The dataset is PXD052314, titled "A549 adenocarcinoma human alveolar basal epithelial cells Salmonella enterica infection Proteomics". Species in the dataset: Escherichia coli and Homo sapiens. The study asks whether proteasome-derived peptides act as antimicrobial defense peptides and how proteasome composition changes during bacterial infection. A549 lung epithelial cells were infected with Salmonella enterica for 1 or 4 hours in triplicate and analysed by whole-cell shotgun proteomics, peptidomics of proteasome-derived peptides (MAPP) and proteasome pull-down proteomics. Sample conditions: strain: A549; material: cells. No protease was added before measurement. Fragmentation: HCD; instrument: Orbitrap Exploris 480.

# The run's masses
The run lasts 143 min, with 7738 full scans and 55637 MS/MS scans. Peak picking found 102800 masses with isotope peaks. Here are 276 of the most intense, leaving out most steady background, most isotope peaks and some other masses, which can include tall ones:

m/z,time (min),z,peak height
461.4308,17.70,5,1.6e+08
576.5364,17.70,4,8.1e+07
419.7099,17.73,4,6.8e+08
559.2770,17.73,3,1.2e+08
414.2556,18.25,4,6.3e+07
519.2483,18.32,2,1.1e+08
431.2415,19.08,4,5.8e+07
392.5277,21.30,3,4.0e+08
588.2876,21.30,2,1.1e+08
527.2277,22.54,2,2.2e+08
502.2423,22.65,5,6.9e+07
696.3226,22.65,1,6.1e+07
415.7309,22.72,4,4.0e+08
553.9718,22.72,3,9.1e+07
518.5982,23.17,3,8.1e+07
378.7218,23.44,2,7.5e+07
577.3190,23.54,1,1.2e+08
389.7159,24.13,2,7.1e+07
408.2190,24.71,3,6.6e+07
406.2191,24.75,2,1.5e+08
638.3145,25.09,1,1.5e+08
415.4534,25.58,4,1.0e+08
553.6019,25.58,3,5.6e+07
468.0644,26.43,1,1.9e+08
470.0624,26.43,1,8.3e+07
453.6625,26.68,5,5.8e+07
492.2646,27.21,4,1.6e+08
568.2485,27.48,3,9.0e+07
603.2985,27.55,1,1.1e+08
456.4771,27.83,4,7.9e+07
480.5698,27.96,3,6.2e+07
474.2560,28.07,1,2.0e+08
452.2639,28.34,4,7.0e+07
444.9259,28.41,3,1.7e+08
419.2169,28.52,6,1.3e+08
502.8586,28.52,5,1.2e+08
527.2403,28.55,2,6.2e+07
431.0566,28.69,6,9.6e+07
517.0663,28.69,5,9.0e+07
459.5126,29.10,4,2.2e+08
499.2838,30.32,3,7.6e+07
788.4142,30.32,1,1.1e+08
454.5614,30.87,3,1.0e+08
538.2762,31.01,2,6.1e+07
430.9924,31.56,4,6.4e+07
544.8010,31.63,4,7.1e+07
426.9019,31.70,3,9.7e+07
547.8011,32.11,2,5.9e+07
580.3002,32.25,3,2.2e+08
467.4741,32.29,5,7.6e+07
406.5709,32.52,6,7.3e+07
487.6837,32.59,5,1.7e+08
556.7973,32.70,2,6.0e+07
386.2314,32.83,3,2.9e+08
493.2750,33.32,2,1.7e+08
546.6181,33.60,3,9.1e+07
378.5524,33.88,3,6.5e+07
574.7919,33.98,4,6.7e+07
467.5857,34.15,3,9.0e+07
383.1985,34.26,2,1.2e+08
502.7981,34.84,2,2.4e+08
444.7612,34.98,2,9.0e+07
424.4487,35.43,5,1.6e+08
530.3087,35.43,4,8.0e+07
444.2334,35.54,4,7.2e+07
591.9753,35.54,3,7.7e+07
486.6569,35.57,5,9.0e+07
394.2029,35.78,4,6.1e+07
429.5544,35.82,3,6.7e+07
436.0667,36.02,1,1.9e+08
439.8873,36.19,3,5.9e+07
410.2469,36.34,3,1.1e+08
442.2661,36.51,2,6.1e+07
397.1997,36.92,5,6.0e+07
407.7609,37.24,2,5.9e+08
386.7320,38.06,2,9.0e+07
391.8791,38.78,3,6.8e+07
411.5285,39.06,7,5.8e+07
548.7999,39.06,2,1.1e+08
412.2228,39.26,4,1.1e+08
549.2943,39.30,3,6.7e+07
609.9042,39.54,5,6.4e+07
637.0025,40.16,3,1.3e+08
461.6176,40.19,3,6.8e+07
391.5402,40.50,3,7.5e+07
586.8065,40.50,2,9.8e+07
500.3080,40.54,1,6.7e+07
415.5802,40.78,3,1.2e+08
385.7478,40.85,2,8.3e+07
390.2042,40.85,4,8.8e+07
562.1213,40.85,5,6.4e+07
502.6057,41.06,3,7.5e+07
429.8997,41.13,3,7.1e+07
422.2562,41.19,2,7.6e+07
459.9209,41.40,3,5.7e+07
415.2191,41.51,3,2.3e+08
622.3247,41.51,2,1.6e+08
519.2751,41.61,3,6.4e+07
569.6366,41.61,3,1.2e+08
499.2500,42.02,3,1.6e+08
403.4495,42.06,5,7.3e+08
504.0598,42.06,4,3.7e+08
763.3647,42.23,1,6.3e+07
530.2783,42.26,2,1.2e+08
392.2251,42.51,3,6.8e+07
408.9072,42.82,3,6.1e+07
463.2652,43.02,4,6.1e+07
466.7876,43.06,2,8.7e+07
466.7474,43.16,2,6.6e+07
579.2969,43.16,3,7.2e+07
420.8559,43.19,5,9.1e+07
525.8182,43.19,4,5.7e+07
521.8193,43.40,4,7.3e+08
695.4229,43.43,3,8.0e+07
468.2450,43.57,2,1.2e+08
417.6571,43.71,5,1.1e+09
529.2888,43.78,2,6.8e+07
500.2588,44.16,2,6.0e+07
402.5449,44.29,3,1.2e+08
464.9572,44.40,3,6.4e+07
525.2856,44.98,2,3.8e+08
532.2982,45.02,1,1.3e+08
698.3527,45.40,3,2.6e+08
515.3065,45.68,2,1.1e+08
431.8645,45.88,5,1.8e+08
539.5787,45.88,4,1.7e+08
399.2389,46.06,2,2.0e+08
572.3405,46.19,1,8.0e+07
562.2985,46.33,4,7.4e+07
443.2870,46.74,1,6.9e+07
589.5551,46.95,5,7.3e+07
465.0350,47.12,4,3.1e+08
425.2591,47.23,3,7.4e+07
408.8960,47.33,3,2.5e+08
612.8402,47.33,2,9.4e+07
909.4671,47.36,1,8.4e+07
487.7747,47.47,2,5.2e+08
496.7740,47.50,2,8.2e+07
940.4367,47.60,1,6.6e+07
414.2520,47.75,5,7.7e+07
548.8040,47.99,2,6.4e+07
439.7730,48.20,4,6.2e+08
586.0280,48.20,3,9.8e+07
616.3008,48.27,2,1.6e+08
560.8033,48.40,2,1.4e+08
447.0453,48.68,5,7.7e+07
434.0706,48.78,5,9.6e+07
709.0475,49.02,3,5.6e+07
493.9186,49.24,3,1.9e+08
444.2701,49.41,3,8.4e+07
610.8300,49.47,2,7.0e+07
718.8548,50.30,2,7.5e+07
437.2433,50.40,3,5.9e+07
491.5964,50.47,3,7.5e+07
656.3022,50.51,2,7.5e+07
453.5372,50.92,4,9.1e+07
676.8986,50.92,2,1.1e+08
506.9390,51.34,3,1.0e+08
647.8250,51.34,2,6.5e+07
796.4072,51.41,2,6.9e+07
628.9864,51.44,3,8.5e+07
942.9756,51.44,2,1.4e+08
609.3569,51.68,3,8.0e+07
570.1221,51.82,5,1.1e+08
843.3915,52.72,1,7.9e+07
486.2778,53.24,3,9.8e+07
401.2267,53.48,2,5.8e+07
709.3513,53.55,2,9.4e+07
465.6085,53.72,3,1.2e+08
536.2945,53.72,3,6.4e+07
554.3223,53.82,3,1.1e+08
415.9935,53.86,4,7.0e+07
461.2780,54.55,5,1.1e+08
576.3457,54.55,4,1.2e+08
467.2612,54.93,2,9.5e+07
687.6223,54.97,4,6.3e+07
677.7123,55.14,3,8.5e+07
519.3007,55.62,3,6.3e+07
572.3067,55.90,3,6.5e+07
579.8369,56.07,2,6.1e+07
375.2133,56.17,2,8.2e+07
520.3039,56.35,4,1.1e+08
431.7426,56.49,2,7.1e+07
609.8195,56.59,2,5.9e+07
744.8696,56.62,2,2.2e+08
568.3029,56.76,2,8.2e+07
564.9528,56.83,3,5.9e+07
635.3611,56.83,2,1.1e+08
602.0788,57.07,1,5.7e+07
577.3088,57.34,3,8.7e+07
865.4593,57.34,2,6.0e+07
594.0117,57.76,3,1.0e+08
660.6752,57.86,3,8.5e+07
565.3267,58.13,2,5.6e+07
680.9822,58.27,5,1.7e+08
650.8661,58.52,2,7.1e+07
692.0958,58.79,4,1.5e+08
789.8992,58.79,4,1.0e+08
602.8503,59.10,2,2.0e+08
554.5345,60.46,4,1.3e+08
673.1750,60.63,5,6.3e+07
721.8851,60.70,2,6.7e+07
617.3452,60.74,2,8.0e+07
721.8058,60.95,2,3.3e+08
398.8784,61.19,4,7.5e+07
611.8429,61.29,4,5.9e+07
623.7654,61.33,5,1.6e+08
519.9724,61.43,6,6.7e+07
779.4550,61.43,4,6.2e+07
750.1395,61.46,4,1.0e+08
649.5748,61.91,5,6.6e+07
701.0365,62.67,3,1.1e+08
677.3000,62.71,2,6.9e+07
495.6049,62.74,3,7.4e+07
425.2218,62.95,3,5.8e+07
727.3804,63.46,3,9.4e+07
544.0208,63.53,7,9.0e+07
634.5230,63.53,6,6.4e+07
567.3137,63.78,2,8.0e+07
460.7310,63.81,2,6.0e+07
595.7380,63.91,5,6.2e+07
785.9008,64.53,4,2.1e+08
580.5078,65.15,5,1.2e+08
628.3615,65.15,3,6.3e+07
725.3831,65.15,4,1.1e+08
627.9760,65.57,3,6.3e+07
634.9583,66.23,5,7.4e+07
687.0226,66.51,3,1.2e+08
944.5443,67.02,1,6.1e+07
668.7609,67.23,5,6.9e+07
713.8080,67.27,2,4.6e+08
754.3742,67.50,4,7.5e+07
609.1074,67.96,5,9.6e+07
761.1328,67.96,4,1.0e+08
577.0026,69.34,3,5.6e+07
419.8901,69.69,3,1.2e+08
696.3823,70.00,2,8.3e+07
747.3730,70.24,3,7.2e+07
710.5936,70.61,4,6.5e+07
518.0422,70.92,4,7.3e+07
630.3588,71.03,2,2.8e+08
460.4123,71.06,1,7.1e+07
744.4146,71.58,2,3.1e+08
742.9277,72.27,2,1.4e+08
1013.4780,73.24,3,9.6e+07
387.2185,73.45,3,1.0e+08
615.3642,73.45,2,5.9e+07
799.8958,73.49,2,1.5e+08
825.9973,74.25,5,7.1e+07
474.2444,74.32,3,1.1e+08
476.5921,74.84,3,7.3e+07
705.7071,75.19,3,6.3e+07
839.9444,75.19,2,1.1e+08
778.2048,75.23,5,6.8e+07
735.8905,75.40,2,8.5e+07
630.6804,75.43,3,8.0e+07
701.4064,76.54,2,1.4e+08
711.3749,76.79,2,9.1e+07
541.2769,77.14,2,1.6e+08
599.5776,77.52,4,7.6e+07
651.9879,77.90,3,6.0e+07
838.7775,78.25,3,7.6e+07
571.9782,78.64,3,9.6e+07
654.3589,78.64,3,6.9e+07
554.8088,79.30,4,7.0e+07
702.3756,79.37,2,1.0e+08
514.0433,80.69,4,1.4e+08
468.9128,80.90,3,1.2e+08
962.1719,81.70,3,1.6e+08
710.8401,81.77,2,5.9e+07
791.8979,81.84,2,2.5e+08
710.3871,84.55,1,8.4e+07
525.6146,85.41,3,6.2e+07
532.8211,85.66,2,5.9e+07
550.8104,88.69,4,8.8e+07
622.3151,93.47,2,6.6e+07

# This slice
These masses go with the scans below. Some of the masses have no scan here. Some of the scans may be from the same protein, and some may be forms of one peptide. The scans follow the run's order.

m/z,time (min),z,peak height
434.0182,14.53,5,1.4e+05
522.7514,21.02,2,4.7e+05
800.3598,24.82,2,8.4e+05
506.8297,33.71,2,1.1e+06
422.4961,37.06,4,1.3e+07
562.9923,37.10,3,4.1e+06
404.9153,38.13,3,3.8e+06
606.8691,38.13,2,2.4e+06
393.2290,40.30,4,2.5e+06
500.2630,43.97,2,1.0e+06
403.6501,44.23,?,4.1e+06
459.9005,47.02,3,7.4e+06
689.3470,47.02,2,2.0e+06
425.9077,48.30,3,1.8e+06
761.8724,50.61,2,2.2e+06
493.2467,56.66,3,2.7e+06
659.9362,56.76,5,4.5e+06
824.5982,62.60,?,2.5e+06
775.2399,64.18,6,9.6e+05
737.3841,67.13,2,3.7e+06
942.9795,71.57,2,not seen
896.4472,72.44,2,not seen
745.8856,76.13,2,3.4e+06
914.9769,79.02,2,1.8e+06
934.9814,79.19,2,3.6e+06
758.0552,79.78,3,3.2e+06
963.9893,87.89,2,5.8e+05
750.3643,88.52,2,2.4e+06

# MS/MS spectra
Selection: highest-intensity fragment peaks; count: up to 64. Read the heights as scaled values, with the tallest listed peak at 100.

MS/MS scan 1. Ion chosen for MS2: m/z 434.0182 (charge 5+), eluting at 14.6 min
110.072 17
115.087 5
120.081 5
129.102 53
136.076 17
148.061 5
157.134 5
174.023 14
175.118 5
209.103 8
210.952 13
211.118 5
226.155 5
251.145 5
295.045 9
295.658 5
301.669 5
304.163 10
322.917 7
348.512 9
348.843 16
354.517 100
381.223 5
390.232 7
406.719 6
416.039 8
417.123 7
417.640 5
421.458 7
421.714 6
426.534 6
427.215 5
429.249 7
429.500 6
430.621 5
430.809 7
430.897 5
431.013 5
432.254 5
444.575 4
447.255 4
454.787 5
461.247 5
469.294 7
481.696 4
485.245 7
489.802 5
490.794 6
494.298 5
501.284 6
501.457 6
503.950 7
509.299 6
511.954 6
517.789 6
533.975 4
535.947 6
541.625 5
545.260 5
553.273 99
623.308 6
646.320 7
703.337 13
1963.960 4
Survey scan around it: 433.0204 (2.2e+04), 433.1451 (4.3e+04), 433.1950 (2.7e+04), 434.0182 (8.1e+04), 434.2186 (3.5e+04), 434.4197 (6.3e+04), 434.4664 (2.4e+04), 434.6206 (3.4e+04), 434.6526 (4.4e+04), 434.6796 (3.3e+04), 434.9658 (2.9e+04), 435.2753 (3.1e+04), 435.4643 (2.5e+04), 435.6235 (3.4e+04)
Interpreted peaks: none made
Top candidate: not identified

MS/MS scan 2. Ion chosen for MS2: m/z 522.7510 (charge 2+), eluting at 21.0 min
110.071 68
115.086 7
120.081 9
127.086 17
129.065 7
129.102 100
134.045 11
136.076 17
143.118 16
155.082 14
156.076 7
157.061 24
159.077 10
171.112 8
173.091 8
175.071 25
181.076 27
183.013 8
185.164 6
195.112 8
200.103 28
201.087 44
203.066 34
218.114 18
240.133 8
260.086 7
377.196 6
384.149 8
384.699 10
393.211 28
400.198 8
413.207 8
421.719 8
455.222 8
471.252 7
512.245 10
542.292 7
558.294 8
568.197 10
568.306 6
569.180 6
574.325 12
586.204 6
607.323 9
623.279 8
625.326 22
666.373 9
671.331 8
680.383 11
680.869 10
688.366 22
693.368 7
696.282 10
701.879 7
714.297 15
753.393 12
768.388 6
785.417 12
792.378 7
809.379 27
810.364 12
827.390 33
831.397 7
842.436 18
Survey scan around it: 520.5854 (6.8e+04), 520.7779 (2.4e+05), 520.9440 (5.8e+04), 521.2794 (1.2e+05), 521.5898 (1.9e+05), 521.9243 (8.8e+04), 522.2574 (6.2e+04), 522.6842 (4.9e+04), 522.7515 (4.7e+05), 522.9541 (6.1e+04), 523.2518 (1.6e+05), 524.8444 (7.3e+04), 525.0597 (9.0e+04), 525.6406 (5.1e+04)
Interpreted peaks: 218.114 y2 +QA, 574.325 y5 +DKI, 688.366 y6 +N, 785.417 y7 +P, 393.211 y7++, 842.436 y8 +G, 421.719 y8++, 203.066 b2 +SD, 260.086 b3 +G, 586.204 b6 +PND, 714.297 b7 +K, 827.390 b8 +I, 200.103 y2-H2O, 201.087 y2-NH3, 671.331 y6-NH3, 768.388 y7-NH3, 384.699 y7-NH3++, 413.207 y8-NH3++, 568.197 b6-H2O, 569.180 b6-NH3, 696.282 b7-H2O, 809.379 b8-H2O, 810.364 b8-NH3, 175.071 a2, 384.149 DGPN internal, 455.222 PNDK internal, 568.306 PNDKI internal
Top candidate: SDGPNDKIQA (confidence 99%)

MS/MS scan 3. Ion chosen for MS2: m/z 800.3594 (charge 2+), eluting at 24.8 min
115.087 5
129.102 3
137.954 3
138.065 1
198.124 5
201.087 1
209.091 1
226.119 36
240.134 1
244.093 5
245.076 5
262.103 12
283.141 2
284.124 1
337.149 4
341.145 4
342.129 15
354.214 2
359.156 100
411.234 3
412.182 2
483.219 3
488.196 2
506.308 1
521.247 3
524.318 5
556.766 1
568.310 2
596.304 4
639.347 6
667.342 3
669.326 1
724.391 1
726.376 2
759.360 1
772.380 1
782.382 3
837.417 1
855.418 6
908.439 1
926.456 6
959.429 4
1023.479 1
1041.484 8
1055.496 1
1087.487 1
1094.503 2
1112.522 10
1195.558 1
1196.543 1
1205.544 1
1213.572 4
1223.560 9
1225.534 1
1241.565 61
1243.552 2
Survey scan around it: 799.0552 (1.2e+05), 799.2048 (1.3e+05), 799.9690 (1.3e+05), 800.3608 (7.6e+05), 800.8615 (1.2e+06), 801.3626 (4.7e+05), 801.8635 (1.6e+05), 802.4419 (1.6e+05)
Interpreted peaks: 262.103 y2 +QD, 359.156 y3 +P, 488.196 y4 +E, 283.141 b3 +GPQ, 411.234 b4 +K, 524.318 b5 +L, 639.347 b6 +D, 726.376 b7 +S, 855.418 b8 +E, 926.456 b9 +A, 1041.484 b10 +D, 521.247 b10++, 1112.522 b11 +A, 556.766 b11++, 1241.565 b12 +E, 244.093 y2-H2O, 245.076 y2-NH3, 341.145 y3-H2O, 342.129 y3-NH3, 506.308 b5-H2O, 837.417 b8-H2O, 908.439 b9-H2O, 1023.479 b10-H2O, 1094.503 b11-H2O, 1223.560 b12-H2O, 1213.572 a12, 198.124 PQ-CO internal, 201.087 EA internal, 226.119 PQ internal, 354.214 PQK internal
Top candidate: GPQKLDSEADAEPQD (confidence 99%)

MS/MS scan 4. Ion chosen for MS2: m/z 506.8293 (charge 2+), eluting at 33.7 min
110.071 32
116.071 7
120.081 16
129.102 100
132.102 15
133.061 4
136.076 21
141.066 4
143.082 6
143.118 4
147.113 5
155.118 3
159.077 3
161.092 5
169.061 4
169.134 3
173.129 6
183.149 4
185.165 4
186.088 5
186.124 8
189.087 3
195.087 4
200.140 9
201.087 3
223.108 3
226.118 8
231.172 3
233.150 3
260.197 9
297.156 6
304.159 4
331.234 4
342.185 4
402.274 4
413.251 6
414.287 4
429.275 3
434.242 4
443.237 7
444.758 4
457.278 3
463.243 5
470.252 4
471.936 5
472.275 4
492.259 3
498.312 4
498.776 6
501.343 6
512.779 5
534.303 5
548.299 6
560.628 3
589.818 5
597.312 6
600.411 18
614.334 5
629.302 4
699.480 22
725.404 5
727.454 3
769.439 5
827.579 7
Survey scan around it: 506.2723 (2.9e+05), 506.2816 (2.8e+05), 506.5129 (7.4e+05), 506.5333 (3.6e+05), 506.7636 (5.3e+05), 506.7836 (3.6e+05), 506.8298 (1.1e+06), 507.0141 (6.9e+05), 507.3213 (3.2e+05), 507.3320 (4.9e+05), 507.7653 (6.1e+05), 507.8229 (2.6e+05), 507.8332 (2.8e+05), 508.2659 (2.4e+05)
Interpreted peaks: 147.113 y1 +K, 260.197 y2 +L, 501.343 y4 +LQ, 600.411 y5 +V, 699.480 y6 +V, 827.579 y7 +K, 414.287 y7++, 186.088 b2 +AN, 413.251 b4 +KV, 129.102 y1-H2O, 169.061 b2-NH3, 297.156 b3-NH3, 498.312 parent-NH3++
Top candidate: ANKVVLQLK (confidence 99%)
Looks chimeric with: ANRTPGKEAVAM[+15.9949]ESYAKAL (4+), giving 132.102 y1, 331.234 y3, 402.274 y4, 443.237 b4, 597.312 b6, 725.404 b7

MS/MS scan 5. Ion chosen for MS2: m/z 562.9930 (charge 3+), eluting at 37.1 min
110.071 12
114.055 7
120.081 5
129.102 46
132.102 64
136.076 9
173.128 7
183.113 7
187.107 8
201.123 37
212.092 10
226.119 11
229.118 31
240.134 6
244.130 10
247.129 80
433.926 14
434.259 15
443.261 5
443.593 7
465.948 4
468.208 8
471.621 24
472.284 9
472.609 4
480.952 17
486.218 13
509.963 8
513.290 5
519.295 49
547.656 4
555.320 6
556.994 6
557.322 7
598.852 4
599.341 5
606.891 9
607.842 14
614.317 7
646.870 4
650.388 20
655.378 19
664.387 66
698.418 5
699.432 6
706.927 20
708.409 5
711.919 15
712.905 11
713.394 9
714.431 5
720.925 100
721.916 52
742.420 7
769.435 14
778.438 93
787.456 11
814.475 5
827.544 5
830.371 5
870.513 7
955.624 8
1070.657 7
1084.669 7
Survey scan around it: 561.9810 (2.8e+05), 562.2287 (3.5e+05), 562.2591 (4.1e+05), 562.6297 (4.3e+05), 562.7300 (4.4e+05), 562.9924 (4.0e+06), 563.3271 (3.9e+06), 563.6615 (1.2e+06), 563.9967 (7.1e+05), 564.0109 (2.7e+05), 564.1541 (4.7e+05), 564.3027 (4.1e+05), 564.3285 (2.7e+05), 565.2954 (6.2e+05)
Interpreted peaks: 132.102 y1 +L, 247.129 y2 +D, 787.456 y13++, 114.055 b1 +[+42.0106]-A, 486.218 b4 +DKE, 614.317 b5 +K, 742.420 b6 +K, 870.513 b7 +K, 607.842 b10++ +KES, 664.387 b11++ +I, 720.925 b12++ +L, 778.438 b13++ +D, 229.118 y2-H2O, 468.208 b4-H2O, 555.320 b9-H2O++, 655.378 b11-H2O++, 711.919 b12-H2O++, 769.435 b13-H2O++, 556.994 parent-H2O+++, 557.322 parent-NH3+++, 173.128 SI-CO internal, 183.113 SI-H2O internal, 201.123 SI internal, 244.130 DK internal
Top candidate: [+42.0106]-ADKEKKKKESILDL (confidence 99%)

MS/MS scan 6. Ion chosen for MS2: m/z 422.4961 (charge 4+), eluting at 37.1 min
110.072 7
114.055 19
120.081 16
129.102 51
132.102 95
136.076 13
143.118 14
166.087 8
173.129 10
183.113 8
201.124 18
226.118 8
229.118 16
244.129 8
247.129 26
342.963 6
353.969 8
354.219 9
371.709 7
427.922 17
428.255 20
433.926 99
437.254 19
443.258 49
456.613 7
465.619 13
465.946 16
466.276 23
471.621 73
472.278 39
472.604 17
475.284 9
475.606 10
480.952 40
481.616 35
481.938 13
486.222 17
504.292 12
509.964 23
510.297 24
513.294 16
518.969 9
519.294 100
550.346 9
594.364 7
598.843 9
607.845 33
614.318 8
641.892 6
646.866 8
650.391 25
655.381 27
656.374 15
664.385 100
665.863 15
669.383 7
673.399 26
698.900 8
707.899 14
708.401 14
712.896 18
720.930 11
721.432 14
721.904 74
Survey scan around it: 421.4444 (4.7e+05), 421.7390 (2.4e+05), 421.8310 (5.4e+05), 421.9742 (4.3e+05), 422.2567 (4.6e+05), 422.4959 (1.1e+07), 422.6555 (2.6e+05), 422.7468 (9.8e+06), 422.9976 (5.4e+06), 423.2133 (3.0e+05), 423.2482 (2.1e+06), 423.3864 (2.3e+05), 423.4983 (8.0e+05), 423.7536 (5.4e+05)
Same neutral mass as scan 5, in a different charge state and at about the same time. The peaks in common include scan 5's b1, b4, b5, b10++, b11++, b12++, y1 and y2.
Interpreted peaks: 132.102 y1 +L, 247.129 y2 +D, 114.055 b1 +[+42.0106]-A, 486.222 b4 +DKE, 614.318 b5 +K, 371.709 b6++ +K, 607.845 b10++, 664.385 b11++ +I, 443.258 b11+++, 720.930 b12++ +L, 480.952 b12+++, 519.294 b13+++ +D, 229.118 y2-H2O, 721.432 y12-NH3++, 655.381 b11-H2O++
Top candidate: [+42.0106]-ADKEKKKKESILDL (confidence 99%)

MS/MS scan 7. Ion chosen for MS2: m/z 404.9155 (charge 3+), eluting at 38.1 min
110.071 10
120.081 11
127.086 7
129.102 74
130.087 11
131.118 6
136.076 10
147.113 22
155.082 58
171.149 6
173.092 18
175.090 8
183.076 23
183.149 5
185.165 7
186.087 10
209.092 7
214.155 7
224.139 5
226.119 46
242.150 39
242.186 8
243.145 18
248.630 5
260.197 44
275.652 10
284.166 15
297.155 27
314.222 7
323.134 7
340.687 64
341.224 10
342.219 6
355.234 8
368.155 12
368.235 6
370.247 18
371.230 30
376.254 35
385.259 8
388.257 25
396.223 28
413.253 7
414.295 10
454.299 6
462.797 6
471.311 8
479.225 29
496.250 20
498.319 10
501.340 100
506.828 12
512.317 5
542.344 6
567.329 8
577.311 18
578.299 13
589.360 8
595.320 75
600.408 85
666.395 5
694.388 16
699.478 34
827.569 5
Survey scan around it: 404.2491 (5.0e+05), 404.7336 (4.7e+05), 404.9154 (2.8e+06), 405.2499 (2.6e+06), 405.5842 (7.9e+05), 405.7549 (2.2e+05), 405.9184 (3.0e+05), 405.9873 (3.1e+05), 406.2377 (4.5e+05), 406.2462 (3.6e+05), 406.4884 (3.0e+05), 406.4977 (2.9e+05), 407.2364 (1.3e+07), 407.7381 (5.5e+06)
Compared with scan 4, this peptide measures about 200.08 Da heavier. The peaks in common include that scan's y1, y2, y4, y5, y6, y7 and y7++.
Interpreted peaks: 147.113 y1 +K, 260.197 y2 +L, 388.257 y3 +Q, 501.340 y4 +L, 600.408 y5 +V, 699.478 y6 +V, 827.569 y7 +K, 414.295 y7++, 471.311 y8++ +N, 506.828 y9++ +A, 542.344 y10++ +A, 129.102 y1-H2O, 130.087 y1-NH3, 242.186 y2-H2O, 370.247 y3-H2O, 371.230 y3-NH3, 462.797 y8-NH3++, 498.319 y9-NH3++, 183.076 b2-H2O, 368.155 b4-H2O, 496.250 b5-H2O, 248.630 b5-H2O++, 595.320 b6-H2O, 694.388 b7-H2O, 173.092 a2, 186.087 AN internal, 214.155 LQ-CO internal, 242.150 LQ internal, 243.145 NK internal, 355.234 LQL internal, 413.253 ANKV internal, 454.299 VLQL internal
Top candidate: EAANKVVLQLK (confidence 99%)

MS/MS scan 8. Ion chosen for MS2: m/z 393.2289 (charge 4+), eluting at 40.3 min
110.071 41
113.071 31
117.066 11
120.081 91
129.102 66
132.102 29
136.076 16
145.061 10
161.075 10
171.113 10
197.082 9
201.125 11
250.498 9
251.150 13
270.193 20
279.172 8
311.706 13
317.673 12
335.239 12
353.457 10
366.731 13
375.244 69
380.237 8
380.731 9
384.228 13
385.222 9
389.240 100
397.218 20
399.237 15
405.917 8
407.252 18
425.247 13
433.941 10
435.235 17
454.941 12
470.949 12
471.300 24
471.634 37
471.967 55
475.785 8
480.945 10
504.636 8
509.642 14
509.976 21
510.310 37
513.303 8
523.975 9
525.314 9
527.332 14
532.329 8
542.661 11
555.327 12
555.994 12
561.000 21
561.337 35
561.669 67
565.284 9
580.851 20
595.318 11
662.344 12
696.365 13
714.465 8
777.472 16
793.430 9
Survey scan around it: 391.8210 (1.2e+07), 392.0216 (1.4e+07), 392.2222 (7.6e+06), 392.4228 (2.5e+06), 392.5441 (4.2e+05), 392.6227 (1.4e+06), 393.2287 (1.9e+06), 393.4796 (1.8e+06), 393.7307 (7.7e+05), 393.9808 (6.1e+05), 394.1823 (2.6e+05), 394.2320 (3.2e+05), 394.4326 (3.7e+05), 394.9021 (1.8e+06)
Interpreted peaks: 132.102 y1 +I, 279.172 y2 +F, 696.365 y6, 793.430 y7 +P, 397.218 y7++, 270.193 b2 +RL, 399.237 b3 +E, 527.332 b4 +K, 777.472 b6 +IH, 389.240 b6++, 580.851 b10++, 510.310 b4-NH3, 311.706 b5-H2O++, 380.237 b6-H2O++, 380.731 b6-NH3++, 384.228 PTGK internal, 110.071 imm H, 120.081 imm F
Top candidate: RLEKIHPTGKMFI (confidence 99%)

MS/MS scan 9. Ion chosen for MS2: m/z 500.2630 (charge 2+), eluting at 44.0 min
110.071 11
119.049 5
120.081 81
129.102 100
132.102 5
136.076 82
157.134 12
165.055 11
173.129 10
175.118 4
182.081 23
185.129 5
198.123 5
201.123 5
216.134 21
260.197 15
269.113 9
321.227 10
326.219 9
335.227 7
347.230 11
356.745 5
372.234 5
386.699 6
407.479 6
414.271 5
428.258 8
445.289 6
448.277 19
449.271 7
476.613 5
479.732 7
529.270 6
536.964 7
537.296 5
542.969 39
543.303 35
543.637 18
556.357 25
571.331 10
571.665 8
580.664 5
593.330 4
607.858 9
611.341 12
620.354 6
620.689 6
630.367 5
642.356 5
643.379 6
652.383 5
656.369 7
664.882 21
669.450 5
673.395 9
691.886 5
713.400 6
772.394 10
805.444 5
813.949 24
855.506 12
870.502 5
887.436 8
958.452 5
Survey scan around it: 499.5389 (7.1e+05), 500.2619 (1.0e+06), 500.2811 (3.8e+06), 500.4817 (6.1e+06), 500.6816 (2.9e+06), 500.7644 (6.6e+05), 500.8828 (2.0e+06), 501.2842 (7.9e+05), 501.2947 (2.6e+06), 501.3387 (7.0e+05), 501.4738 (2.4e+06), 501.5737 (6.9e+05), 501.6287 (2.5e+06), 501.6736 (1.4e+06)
Interpreted peaks: 182.081 y1 +Y, 269.113 y2 +S, 414.271 b4, 630.367 b6 +LC, 713.400 b7-H2O, 136.076 imm Y
Top candidate: KATILCTSY (confidence 99%)
Looks chimeric with: AIRSKIADGSVKREDIFYTSKL (5+), giving 132.102 y1, 185.129 b2, 260.197 y2, 347.230 y3, 428.258 b4, 448.277 y4, 556.357 b5, 611.341 y5, 855.506 b8

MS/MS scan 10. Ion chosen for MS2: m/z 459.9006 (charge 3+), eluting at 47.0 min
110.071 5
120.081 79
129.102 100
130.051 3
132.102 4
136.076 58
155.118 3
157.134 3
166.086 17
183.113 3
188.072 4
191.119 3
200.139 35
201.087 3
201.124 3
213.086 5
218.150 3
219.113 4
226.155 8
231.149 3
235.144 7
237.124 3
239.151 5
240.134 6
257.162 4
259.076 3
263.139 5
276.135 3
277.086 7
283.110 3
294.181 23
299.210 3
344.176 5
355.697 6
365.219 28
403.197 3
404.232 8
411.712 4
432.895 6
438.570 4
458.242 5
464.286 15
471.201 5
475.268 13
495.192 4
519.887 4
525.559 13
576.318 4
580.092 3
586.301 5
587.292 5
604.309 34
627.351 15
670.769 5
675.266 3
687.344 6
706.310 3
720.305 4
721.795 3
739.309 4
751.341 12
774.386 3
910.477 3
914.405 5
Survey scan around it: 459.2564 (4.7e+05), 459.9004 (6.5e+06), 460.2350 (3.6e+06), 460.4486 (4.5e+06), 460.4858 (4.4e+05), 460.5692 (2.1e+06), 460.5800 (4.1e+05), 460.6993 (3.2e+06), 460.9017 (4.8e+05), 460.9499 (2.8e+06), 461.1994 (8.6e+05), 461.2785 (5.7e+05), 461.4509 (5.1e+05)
Interpreted peaks: 166.086 y1 +F, 294.181 y2 +K, 365.219 y3 +A, 183.113 y3++, 464.286 y4 +V, 627.351 y5 +Y, 774.386 y6 +M[+15.9949], 257.162 b2 +KQ, 404.232 b3 +F, 475.268 b4 +A, 604.309 b5 +E, 751.341 b6 +M[+15.9949], 914.405 b7 +Y, 239.151 b2-H2O, 240.134 b2-NH3, 120.081 b2-H2O++, 458.242 b4-NH3, 586.301 b5-H2O, 687.344 b6-CH4SO, 576.318 a5, 438.570 parent-CH4SO+++, 191.119 FA-CO internal, 200.139 AK internal, 201.087 AE internal, 219.113 FA internal, 235.144 YV-CO internal, 259.076 EM[+15.9949]-H2O internal, 263.139 YV internal, 276.135 QF internal, 277.086 EM[+15.9949] internal, 299.210 VAK internal, 495.192 FAEM[+15.9949] internal, 136.076 imm Y
Top candidate: KQFAEM[+15.9949]YVAKF (confidence 90%)

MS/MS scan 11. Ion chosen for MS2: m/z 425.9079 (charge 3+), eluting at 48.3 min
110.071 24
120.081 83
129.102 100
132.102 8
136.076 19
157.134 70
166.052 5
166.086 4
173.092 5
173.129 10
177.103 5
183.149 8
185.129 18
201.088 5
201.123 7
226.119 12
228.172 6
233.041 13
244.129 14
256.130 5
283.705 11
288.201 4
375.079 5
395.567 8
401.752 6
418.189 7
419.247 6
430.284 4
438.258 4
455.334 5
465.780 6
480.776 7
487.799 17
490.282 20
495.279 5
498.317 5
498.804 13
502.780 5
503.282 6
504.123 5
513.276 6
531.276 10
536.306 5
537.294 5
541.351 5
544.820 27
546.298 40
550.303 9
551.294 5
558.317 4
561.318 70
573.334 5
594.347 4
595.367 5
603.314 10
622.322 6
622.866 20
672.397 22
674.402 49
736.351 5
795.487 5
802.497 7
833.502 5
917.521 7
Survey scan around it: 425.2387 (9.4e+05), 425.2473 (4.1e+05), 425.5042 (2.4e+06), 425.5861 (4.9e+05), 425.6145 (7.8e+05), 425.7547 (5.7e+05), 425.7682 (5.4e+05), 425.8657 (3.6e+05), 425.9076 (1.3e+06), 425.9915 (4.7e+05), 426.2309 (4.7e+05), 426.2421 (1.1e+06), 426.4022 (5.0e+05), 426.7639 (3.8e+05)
Interpreted peaks: 419.247 y3 +LRM, 490.282 y4 +A, 561.318 y5 +A, 674.402 y6 +I, 802.497 y7 +K, 401.752 y7++, 917.521 y8 +D, 502.780 y9++ +S, 546.298 y10++ +S, 185.129 b2 +AL, 537.294 y10-H2O++, 157.134 a2, 503.282 y9++ M+1
Top candidate: ALSSDKIAALRM (confidence 99%)

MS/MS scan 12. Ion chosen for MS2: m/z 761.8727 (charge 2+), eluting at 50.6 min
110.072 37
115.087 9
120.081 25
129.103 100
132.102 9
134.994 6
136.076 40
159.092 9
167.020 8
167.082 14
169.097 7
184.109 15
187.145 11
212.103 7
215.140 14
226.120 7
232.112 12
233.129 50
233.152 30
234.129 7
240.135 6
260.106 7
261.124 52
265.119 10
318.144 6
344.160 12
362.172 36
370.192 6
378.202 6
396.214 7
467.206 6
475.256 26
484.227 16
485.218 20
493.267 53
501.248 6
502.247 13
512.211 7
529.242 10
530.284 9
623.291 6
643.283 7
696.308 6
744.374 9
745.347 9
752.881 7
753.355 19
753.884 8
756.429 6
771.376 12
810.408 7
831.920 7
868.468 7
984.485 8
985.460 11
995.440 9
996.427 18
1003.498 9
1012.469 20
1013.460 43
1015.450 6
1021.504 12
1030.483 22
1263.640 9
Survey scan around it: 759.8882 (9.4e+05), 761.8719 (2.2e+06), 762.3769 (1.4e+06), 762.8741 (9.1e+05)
Interpreted peaks: 132.102 y1 +L, 233.152 y2 +T, 396.214 y3 +Y, 493.267 y4 +P, 810.408 y7 +GPY, 1021.504 y9 +PN, 1263.640 y11 +KN, 260.106 b2 +QM, 502.247 b4 +KN, 1030.483 b9, 215.140 y2-H2O, 378.202 y3-H2O, 475.256 y4-H2O, 1003.498 y9-H2O, 370.192 b3-H2O, 485.218 b4-NH3, 696.308 b6-NH3, 1012.469 b9-H2O, 1013.460 b9-NH3, 232.112 a2, 753.355 parent-NH3++, 184.109 NP-CO internal, 212.103 NP internal, 233.129 PY-CO internal, 261.124 PY internal, 265.119 YT internal, 318.144 GPY internal, 344.160 PYT-H2O internal, 362.172 PYT internal, 529.242 PNGPY internal, 136.076 imm Y
Top candidate: QMKNPNGPYPYTL (confidence 99%)

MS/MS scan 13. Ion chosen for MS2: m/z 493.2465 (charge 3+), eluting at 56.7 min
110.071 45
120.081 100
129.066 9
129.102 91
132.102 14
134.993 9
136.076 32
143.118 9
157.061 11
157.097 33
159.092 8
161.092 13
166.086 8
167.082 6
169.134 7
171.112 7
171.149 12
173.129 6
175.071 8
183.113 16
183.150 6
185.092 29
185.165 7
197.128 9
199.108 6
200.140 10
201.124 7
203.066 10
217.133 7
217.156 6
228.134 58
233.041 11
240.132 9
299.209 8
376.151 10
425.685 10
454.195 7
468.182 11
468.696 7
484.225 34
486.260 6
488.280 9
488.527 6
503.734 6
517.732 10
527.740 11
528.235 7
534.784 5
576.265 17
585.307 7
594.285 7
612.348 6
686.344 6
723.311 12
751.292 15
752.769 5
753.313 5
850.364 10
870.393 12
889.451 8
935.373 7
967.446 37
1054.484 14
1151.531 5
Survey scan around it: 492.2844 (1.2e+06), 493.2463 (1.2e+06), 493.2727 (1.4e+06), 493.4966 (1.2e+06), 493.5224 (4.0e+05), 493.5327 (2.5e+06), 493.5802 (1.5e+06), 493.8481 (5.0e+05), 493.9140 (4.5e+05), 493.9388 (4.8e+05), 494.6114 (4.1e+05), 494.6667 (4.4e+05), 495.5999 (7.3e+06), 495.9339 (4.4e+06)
Interpreted peaks: 217.156 y2 +VV, 594.285 y5 +HCH, 723.311 y6 +E, 870.393 y7 +F, 967.446 y8 +P, 484.225 y8++, 1054.484 y9 +S, 527.740 y9++, 1151.531 y10 +P, 576.265 y10++, 129.066 b2 +AG, 228.134 b3 +V, 200.140 a3, 129.102 GV-CO internal, 157.097 GV internal, 167.082 PS-H2O internal, 169.134 VP-CO internal, 185.092 PS internal, 197.128 VP internal, 110.071 imm H, 120.081 imm F
Top candidate: AGVVPSPFEHCHVV (confidence 99%)

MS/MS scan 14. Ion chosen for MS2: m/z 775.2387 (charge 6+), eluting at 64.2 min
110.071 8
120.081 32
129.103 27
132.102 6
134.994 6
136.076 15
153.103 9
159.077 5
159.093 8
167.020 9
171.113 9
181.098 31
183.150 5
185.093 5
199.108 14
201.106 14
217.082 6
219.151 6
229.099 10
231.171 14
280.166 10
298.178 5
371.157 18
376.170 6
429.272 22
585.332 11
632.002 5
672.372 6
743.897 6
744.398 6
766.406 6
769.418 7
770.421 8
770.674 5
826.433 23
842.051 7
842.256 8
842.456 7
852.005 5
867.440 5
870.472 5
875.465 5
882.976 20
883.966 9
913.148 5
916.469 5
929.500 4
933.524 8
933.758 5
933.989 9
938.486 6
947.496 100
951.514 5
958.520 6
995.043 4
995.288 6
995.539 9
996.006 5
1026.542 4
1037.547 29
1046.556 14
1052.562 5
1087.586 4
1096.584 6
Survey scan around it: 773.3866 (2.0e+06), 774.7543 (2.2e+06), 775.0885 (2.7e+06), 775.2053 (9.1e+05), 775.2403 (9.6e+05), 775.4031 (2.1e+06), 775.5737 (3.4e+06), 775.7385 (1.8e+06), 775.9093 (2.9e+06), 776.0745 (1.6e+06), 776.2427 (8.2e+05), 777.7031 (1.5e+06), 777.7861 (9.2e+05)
Interpreted peaks: none made
Top candidate: no confident match

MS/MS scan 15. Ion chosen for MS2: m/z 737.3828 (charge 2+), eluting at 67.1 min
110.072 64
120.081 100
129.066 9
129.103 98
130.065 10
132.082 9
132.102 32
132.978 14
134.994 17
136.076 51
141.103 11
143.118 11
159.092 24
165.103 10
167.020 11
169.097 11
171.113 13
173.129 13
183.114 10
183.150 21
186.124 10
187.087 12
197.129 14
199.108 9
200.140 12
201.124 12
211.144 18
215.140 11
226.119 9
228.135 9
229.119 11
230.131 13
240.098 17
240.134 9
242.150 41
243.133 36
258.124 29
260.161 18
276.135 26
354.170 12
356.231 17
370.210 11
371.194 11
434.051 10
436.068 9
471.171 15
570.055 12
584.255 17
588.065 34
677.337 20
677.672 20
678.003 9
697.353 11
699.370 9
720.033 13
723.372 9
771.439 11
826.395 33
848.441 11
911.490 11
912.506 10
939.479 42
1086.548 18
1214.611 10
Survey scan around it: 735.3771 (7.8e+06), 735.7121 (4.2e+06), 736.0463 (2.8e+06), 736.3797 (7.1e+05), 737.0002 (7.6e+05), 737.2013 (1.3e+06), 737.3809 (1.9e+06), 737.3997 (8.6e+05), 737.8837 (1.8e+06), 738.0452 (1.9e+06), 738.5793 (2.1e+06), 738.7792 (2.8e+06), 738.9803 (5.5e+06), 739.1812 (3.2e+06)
Interpreted peaks: 132.102 y1 +L, 260.161 y2 +Q, 356.231 b3 +KNL, 697.353 b6 +PDE, 826.395 b7 +E, 939.479 b8 +I, 1086.548 b9 +F, 1214.611 b10 +Q, 242.150 y2-H2O, 243.133 y2-NH3, 370.210 y3-H2O, 371.194 y3-NH3, 226.119 b2-NH3, 911.490 a8, 471.171 PDEE internal, 584.255 PDEEI internal, 120.081 imm F
Top candidate: KNLPDEEIFQQL (confidence 99%)

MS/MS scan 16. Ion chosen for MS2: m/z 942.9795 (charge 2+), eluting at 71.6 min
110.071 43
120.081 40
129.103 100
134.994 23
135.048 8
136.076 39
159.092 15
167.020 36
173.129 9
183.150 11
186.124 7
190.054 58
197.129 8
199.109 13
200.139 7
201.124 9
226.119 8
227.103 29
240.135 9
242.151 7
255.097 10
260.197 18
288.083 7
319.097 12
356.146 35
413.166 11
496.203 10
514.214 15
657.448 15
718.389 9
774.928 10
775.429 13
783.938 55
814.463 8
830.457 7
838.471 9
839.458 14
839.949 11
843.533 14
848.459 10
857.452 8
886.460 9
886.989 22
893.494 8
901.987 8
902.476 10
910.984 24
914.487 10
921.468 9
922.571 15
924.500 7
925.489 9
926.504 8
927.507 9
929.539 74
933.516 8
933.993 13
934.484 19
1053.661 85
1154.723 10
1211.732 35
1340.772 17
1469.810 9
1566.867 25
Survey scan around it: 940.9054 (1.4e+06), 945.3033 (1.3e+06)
Interpreted peaks: 260.197 y2 +KL, 657.448 y5 +RLQ, 1053.661 y8 +PLW, 1211.732 y10 +GT, 1340.772 y11 +E, 1469.810 y12 +E, 1566.867 y13 +P, 783.938 y13++, 848.459 y14++ +E, 190.054 b1 +[+42.0106]-M[+15.9949], 319.097 b2 +E, 774.928 y13-H2O++, 775.429 y13-NH3++, 839.458 y14-H2O++, 839.949 y14-NH3++, 255.097 b2-CH4SO, 910.984 parent-CH4SO++, 356.146 EPE internal, 413.166 PEEG internal, 514.214 PEEGT internal, 159.092 imm W
Top candidate: [+42.0106]-M[+15.9949]EPEEGTPLWRLQKL (confidence 99%)

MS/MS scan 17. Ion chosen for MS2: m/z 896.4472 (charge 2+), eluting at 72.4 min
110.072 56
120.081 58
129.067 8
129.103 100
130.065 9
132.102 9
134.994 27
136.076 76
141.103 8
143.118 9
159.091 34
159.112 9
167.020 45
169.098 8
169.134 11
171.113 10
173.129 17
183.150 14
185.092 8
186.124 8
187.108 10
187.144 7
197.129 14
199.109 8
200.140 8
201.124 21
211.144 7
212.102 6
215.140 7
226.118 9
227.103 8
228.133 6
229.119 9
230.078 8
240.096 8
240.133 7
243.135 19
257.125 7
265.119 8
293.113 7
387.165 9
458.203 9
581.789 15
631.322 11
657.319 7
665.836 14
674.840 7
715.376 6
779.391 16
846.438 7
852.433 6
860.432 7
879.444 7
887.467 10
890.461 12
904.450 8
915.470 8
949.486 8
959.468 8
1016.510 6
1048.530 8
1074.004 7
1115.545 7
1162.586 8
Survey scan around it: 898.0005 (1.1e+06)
Interpreted peaks: none made
Top candidate: none found

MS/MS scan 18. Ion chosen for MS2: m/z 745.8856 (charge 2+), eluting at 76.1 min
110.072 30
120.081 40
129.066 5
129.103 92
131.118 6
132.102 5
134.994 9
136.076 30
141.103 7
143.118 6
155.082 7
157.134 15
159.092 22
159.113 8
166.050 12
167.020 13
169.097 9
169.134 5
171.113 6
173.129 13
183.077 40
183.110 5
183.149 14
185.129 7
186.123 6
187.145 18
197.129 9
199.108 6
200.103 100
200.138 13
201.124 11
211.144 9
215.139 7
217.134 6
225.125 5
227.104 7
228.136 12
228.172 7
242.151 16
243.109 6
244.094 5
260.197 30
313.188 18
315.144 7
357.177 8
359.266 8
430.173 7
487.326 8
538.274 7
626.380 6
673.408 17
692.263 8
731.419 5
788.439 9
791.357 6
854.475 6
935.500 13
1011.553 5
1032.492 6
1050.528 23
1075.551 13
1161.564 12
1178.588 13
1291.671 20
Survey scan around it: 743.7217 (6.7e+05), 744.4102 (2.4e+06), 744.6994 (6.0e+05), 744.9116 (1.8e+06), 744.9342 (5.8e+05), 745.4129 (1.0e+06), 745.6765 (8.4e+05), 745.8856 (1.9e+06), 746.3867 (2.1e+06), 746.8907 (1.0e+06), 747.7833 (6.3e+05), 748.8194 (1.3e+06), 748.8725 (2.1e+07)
Interpreted peaks: 132.102 y1 +L, 260.197 y2 +K, 359.266 y3 +V, 487.326 y4 +Q, 673.408 y5 +W, 788.439 y6 +D, 935.500 y7 +F, 1050.528 y8 +D, 1178.588 y9 +Q, 1291.671 y10 +L, 200.103 b2 +AQ, 313.188 b3 +L, 1161.564 y9-NH3, 183.077 b2-NH3, 200.138 QV-CO internal, 228.136 QV internal, 228.172 VK internal, 242.151 QL internal, 244.094 QD internal, 315.144 WQ internal, 357.177 LQD internal, 430.173 DWQ internal, 120.081 imm F, 159.092 imm W
Top candidate: AQLQDFDWQVKL (confidence 99%)

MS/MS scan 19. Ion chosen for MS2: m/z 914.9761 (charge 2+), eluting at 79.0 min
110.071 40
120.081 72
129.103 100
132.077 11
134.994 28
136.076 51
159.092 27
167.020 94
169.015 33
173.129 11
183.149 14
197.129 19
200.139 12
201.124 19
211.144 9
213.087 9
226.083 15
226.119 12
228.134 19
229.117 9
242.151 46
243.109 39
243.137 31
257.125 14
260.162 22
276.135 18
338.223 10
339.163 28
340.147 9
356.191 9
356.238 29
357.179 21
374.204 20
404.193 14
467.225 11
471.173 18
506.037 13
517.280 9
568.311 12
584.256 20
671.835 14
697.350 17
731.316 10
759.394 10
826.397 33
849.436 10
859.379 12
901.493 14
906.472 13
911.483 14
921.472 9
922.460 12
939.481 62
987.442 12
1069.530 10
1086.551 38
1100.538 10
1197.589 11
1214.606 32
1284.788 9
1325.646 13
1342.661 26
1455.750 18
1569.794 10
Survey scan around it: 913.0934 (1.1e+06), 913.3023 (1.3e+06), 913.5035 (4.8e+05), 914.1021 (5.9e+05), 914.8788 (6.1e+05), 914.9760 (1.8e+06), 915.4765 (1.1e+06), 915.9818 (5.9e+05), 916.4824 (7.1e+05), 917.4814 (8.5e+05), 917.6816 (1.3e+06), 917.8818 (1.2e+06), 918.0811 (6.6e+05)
Relative to scan 15, the neutral mass is about 355.19 Da heavier. Recurring here: scan 15's b6, b7, b8, b9, b10 and y2.
Interpreted peaks: 260.162 y2 +QL, 374.204 y3 +N, 568.311 b5, 697.350 b6 +E, 826.397 b7 +E, 939.481 b8 +I, 1086.551 b9 +F, 1214.606 b10 +Q, 1342.661 b11 +Q, 671.835 b11++, 1455.750 b12 +L, 1569.794 b13 +N, 849.436 b14++ +Q, 242.151 y2-H2O, 243.137 y2-NH3, 356.191 y3-H2O, 357.179 y3-NH3, 226.119 b2-NH3, 338.223 b3-H2O, 921.472 b8-H2O, 922.460 b8-NH3, 1069.530 b9-NH3, 1197.589 b10-NH3, 1325.646 b11-NH3, 911.483 a8, 906.472 parent-NH3++, 404.193 FQQ internal, 471.173 PDEE internal, 517.280 IFQQ internal, 584.256 PDEEI internal, 120.081 imm F
Top candidate: KNLPDEEIFQQLNQL (confidence 99%)

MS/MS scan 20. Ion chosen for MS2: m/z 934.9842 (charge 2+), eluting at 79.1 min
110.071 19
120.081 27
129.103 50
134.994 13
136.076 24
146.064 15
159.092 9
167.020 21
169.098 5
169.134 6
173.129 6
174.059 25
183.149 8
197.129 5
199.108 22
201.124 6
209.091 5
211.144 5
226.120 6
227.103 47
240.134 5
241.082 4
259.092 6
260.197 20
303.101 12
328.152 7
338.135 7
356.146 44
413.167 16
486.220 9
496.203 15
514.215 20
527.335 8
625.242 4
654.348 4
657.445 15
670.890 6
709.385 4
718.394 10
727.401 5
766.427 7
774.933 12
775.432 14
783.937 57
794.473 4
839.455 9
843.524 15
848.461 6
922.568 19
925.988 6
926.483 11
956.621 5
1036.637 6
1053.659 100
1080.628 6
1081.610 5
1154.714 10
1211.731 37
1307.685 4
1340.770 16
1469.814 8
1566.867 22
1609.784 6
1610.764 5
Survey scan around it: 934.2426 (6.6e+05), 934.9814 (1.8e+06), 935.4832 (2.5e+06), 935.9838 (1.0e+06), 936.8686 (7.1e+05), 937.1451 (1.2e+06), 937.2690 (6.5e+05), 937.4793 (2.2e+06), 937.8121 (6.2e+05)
Against scan 16, this peptide measures about 15.99 Da lighter. Recurring here: that scan's y5, y8, y10, y11, y12, y13, y13++ and y14++. Shifted by that mass: scan 16's b1 to 174.059, b2 to 303.101.
Interpreted peaks: 260.197 y2 +KL, 657.445 y5 +RLQ, 843.524 y6 +W, 1053.659 y8 +PL, 527.335 y8++, 1154.714 y9 +T, 1211.731 y10 +G, 1340.770 y11 +E, 670.890 y11++, 1469.814 y12 +E, 1566.867 y13 +P, 783.937 y13++, 848.461 y14++ +E, 174.059 b1 +[+42.0106]-M, 303.101 b2 +E, 1609.784 b13, 1036.637 y8-NH3, 774.933 y13-H2O++, 775.432 y13-NH3++, 839.455 y14-H2O++, 146.064 a1, 925.988 parent-H2O++, 183.149 PL-CO internal, 199.108 TP internal, 209.091 EP-H2O internal, 211.144 PL internal, 227.103 EP internal, 241.082 EE-H2O internal, 259.092 EE internal, 338.135 EPE-H2O internal, 356.146 EPE internal, 413.167 PEEG internal, 514.215 PEEGT internal, 794.473 PLWRLQ internal, 159.092 imm W, 926.483 parent-H2O++ M+1
Top candidate: [+42.0106]-MEPEEGTPLWRLQKL (confidence 99%)

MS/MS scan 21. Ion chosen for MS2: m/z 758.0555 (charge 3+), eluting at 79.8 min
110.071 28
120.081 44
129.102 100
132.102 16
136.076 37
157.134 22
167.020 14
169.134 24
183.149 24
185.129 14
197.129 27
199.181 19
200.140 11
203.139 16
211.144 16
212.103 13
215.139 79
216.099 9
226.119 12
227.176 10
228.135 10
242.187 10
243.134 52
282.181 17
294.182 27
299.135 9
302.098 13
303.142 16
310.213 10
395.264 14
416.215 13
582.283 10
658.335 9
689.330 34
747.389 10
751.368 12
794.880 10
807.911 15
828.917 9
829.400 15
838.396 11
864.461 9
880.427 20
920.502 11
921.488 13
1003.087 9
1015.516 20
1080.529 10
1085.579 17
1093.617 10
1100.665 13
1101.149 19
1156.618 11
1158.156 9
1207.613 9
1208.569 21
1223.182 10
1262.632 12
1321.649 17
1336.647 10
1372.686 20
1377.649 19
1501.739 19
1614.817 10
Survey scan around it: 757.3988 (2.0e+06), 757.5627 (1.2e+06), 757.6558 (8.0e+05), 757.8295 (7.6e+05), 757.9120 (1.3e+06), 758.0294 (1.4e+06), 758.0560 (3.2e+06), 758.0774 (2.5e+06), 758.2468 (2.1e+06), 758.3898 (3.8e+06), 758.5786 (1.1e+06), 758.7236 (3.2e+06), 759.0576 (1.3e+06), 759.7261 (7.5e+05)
Interpreted peaks: 294.182 y2 +KF, 1085.579 y8, 1156.618 y9 +A, 1372.686 y11 +SE, 1501.739 y12 +E, 751.368 y12++, 1614.817 y13 +L, 807.911 y13++, 864.461 y14++ +L, 921.488 y15++ +N, 1015.516 y17++ +ST, 243.134 b2 +LE, 658.335 b6, 215.139 a2, 416.215 STNL internal, 120.081 imm F, 136.076 imm Y
Top candidate: LESTNLLESEAPRDYFLKF (confidence 99%)

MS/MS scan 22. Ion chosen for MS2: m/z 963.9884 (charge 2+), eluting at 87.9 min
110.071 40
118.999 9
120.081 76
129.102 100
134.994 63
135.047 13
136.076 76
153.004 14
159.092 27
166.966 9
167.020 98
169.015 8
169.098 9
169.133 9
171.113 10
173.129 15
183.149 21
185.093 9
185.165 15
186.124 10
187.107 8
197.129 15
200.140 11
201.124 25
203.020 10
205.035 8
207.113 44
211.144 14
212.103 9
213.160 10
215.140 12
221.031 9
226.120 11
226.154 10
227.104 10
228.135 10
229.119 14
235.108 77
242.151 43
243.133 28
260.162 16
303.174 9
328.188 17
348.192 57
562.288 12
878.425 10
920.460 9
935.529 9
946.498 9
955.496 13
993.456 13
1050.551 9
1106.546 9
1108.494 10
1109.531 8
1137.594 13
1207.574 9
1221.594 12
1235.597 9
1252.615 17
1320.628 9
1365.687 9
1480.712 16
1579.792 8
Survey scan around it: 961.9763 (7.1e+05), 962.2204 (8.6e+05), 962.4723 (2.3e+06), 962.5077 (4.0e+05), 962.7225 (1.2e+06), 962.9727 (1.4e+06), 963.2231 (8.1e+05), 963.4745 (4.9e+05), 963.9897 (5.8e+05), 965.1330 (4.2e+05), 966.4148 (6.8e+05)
Interpreted peaks: 260.162 y2 +QL, 935.529 y8, 1050.551 y9 +D, 1137.594 y10 +S, 1252.615 y11 +D, 1365.687 y12 +L, 1480.712 y13 +D, 1579.792 y14 +V, 235.108 b2 +AY, 348.192 b3 +I, 562.288 b5 +VD, 242.151 y2-H2O, 243.133 y2-NH3, 1235.597 y11-NH3, 207.113 a2, 328.188 IVD internal, 120.081 imm F, 136.076 imm Y
Top candidate: AYIVDLDSDTADKFLQL (confidence 99%)

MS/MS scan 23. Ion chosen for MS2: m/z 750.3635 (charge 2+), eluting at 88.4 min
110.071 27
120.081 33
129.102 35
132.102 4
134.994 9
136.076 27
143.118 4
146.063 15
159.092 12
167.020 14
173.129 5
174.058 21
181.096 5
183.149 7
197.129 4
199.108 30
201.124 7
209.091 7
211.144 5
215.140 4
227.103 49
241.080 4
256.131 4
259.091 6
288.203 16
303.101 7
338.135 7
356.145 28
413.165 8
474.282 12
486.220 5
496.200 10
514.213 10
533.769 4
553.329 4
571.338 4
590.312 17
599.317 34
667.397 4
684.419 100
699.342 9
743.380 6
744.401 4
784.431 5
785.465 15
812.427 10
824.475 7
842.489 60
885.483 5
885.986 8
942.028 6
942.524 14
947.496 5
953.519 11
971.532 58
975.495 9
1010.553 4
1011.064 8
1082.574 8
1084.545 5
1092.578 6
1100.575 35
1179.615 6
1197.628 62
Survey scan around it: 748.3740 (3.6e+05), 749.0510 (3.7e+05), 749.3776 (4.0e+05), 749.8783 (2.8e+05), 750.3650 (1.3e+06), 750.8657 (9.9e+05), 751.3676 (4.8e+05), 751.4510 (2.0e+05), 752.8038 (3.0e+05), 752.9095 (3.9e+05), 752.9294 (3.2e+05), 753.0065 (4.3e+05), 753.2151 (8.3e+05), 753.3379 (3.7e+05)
Against scan 20, the neutral mass is about 369.24 Da lighter. The peaks in common include scan 20's b1 and b2. Moved by the same mass: that scan's y5 to 288.203 (y2 here), y6 to 474.282 (y3 here), y8 to 684.419 (y5 here), y9 to 785.465 (y6 here), y10 to 842.489 (y7 here).
Interpreted peaks: 132.102 y1 +L, 288.203 y2 +R, 474.282 y3 +W, 684.419 y5 +PL, 785.465 y6 +T, 842.489 y7 +G, 971.532 y8 +E, 1100.575 y9 +E, 1197.628 y10 +P, 599.317 y10++, 174.058 b1 +[+42.0106]-M, 303.101 b2 +E, 667.397 y5-NH3, 824.475 y7-H2O, 953.519 y8-H2O, 1179.615 y10-H2O, 590.312 y10-H2O++, 146.063 a1, 181.096 TP-H2O internal, 183.149 PL-CO internal, 199.108 TP internal, 209.091 EP-H2O internal, 211.144 PL internal, 227.103 EP internal, 241.080 EE-H2O internal, 256.131 GTP internal, 259.091 EE internal, 338.135 EPE-H2O internal, 356.145 EPE internal, 413.165 PEEG internal, 514.213 PEEGT internal, 553.329 PLWR internal, 159.092 imm W
Top candidate: [+42.0106]-MEPEEGTPLWRL (confidence 99%)

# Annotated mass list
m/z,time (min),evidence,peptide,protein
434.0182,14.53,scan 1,unknown,-
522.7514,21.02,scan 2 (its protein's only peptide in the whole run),SDGPNDKIQA,KPNA1 (or a close relative) (rests on one peptide)
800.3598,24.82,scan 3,GPQKLDSEADAEPQD,TRIM47
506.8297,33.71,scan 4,ANKVVLQLK,COMMD8
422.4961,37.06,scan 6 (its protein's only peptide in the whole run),[+42.0106]-ADKEKKKKESILDL,LSM7 (rests on one peptide)
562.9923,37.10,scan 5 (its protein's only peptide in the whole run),[+42.0106]-ADKEKKKKESILDL,LSM7 (rests on one peptide)
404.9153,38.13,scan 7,EAANKVVLQLK,COMMD8
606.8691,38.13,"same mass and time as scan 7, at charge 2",EAANKVVLQLK,COMMD8
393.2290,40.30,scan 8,RLEKIHPTGKMFI,RPA3
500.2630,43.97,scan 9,KATILCTSY,RPA3
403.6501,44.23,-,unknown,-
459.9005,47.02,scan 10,KQFAEM[+15.9949]YVAKF,EEF2
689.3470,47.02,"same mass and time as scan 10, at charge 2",KQFAEM[+15.9949]YVAKF,EEF2
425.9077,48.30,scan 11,ALSSDKIAALRM,COMMD8
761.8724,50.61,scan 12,QMKNPNGPYPYTL,HNRNPL
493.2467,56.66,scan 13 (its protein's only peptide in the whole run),AGVVPSPFEHCHVV,SHMT1 (rests on one peptide)
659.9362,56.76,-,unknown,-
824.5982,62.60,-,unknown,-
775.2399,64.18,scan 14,unknown,-
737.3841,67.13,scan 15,KNLPDEEIFQQL,COMMD8
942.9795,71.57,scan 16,[+42.0106]-M[+15.9949]EPEEGTPLWRLQKL,COMMD8
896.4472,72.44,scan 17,unknown,-
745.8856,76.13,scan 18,AQLQDFDWQVKL,COMMD8
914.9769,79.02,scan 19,KNLPDEEIFQQLNQL,COMMD8
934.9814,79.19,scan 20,[+42.0106]-MEPEEGTPLWRLQKL,COMMD8
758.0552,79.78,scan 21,LESTNLLESEAPRDYFLKF,TRIM47
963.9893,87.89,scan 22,AYIVDLDSDTADKFLQL,TRIM47
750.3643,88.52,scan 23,[+42.0106]-MEPEEGTPLWRL,COMMD8

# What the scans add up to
- Scans 3, 21 and 22: 3 peptides of E3 ubiquitin-protein ligase TRIM47 (TRIM47, Q96LD4). These scans cover residues 393-443 of its 638 residues.
- Scans 4, 7, 11, 15, 16, 18, 19, 20 and 23: 8 peptides of COMM domain-containing protein 8 (COMMD8, Q9NX08). These scans cover residues 1-15, 68-82, 115-138 and 173-183 of its 183 residues.
- Scans 8 and 9: 2 peptides of Replication protein A 14 kDa subunit (RPA3, P35244). These scans cover residues 30-42 and 76-84 of its 121 residues.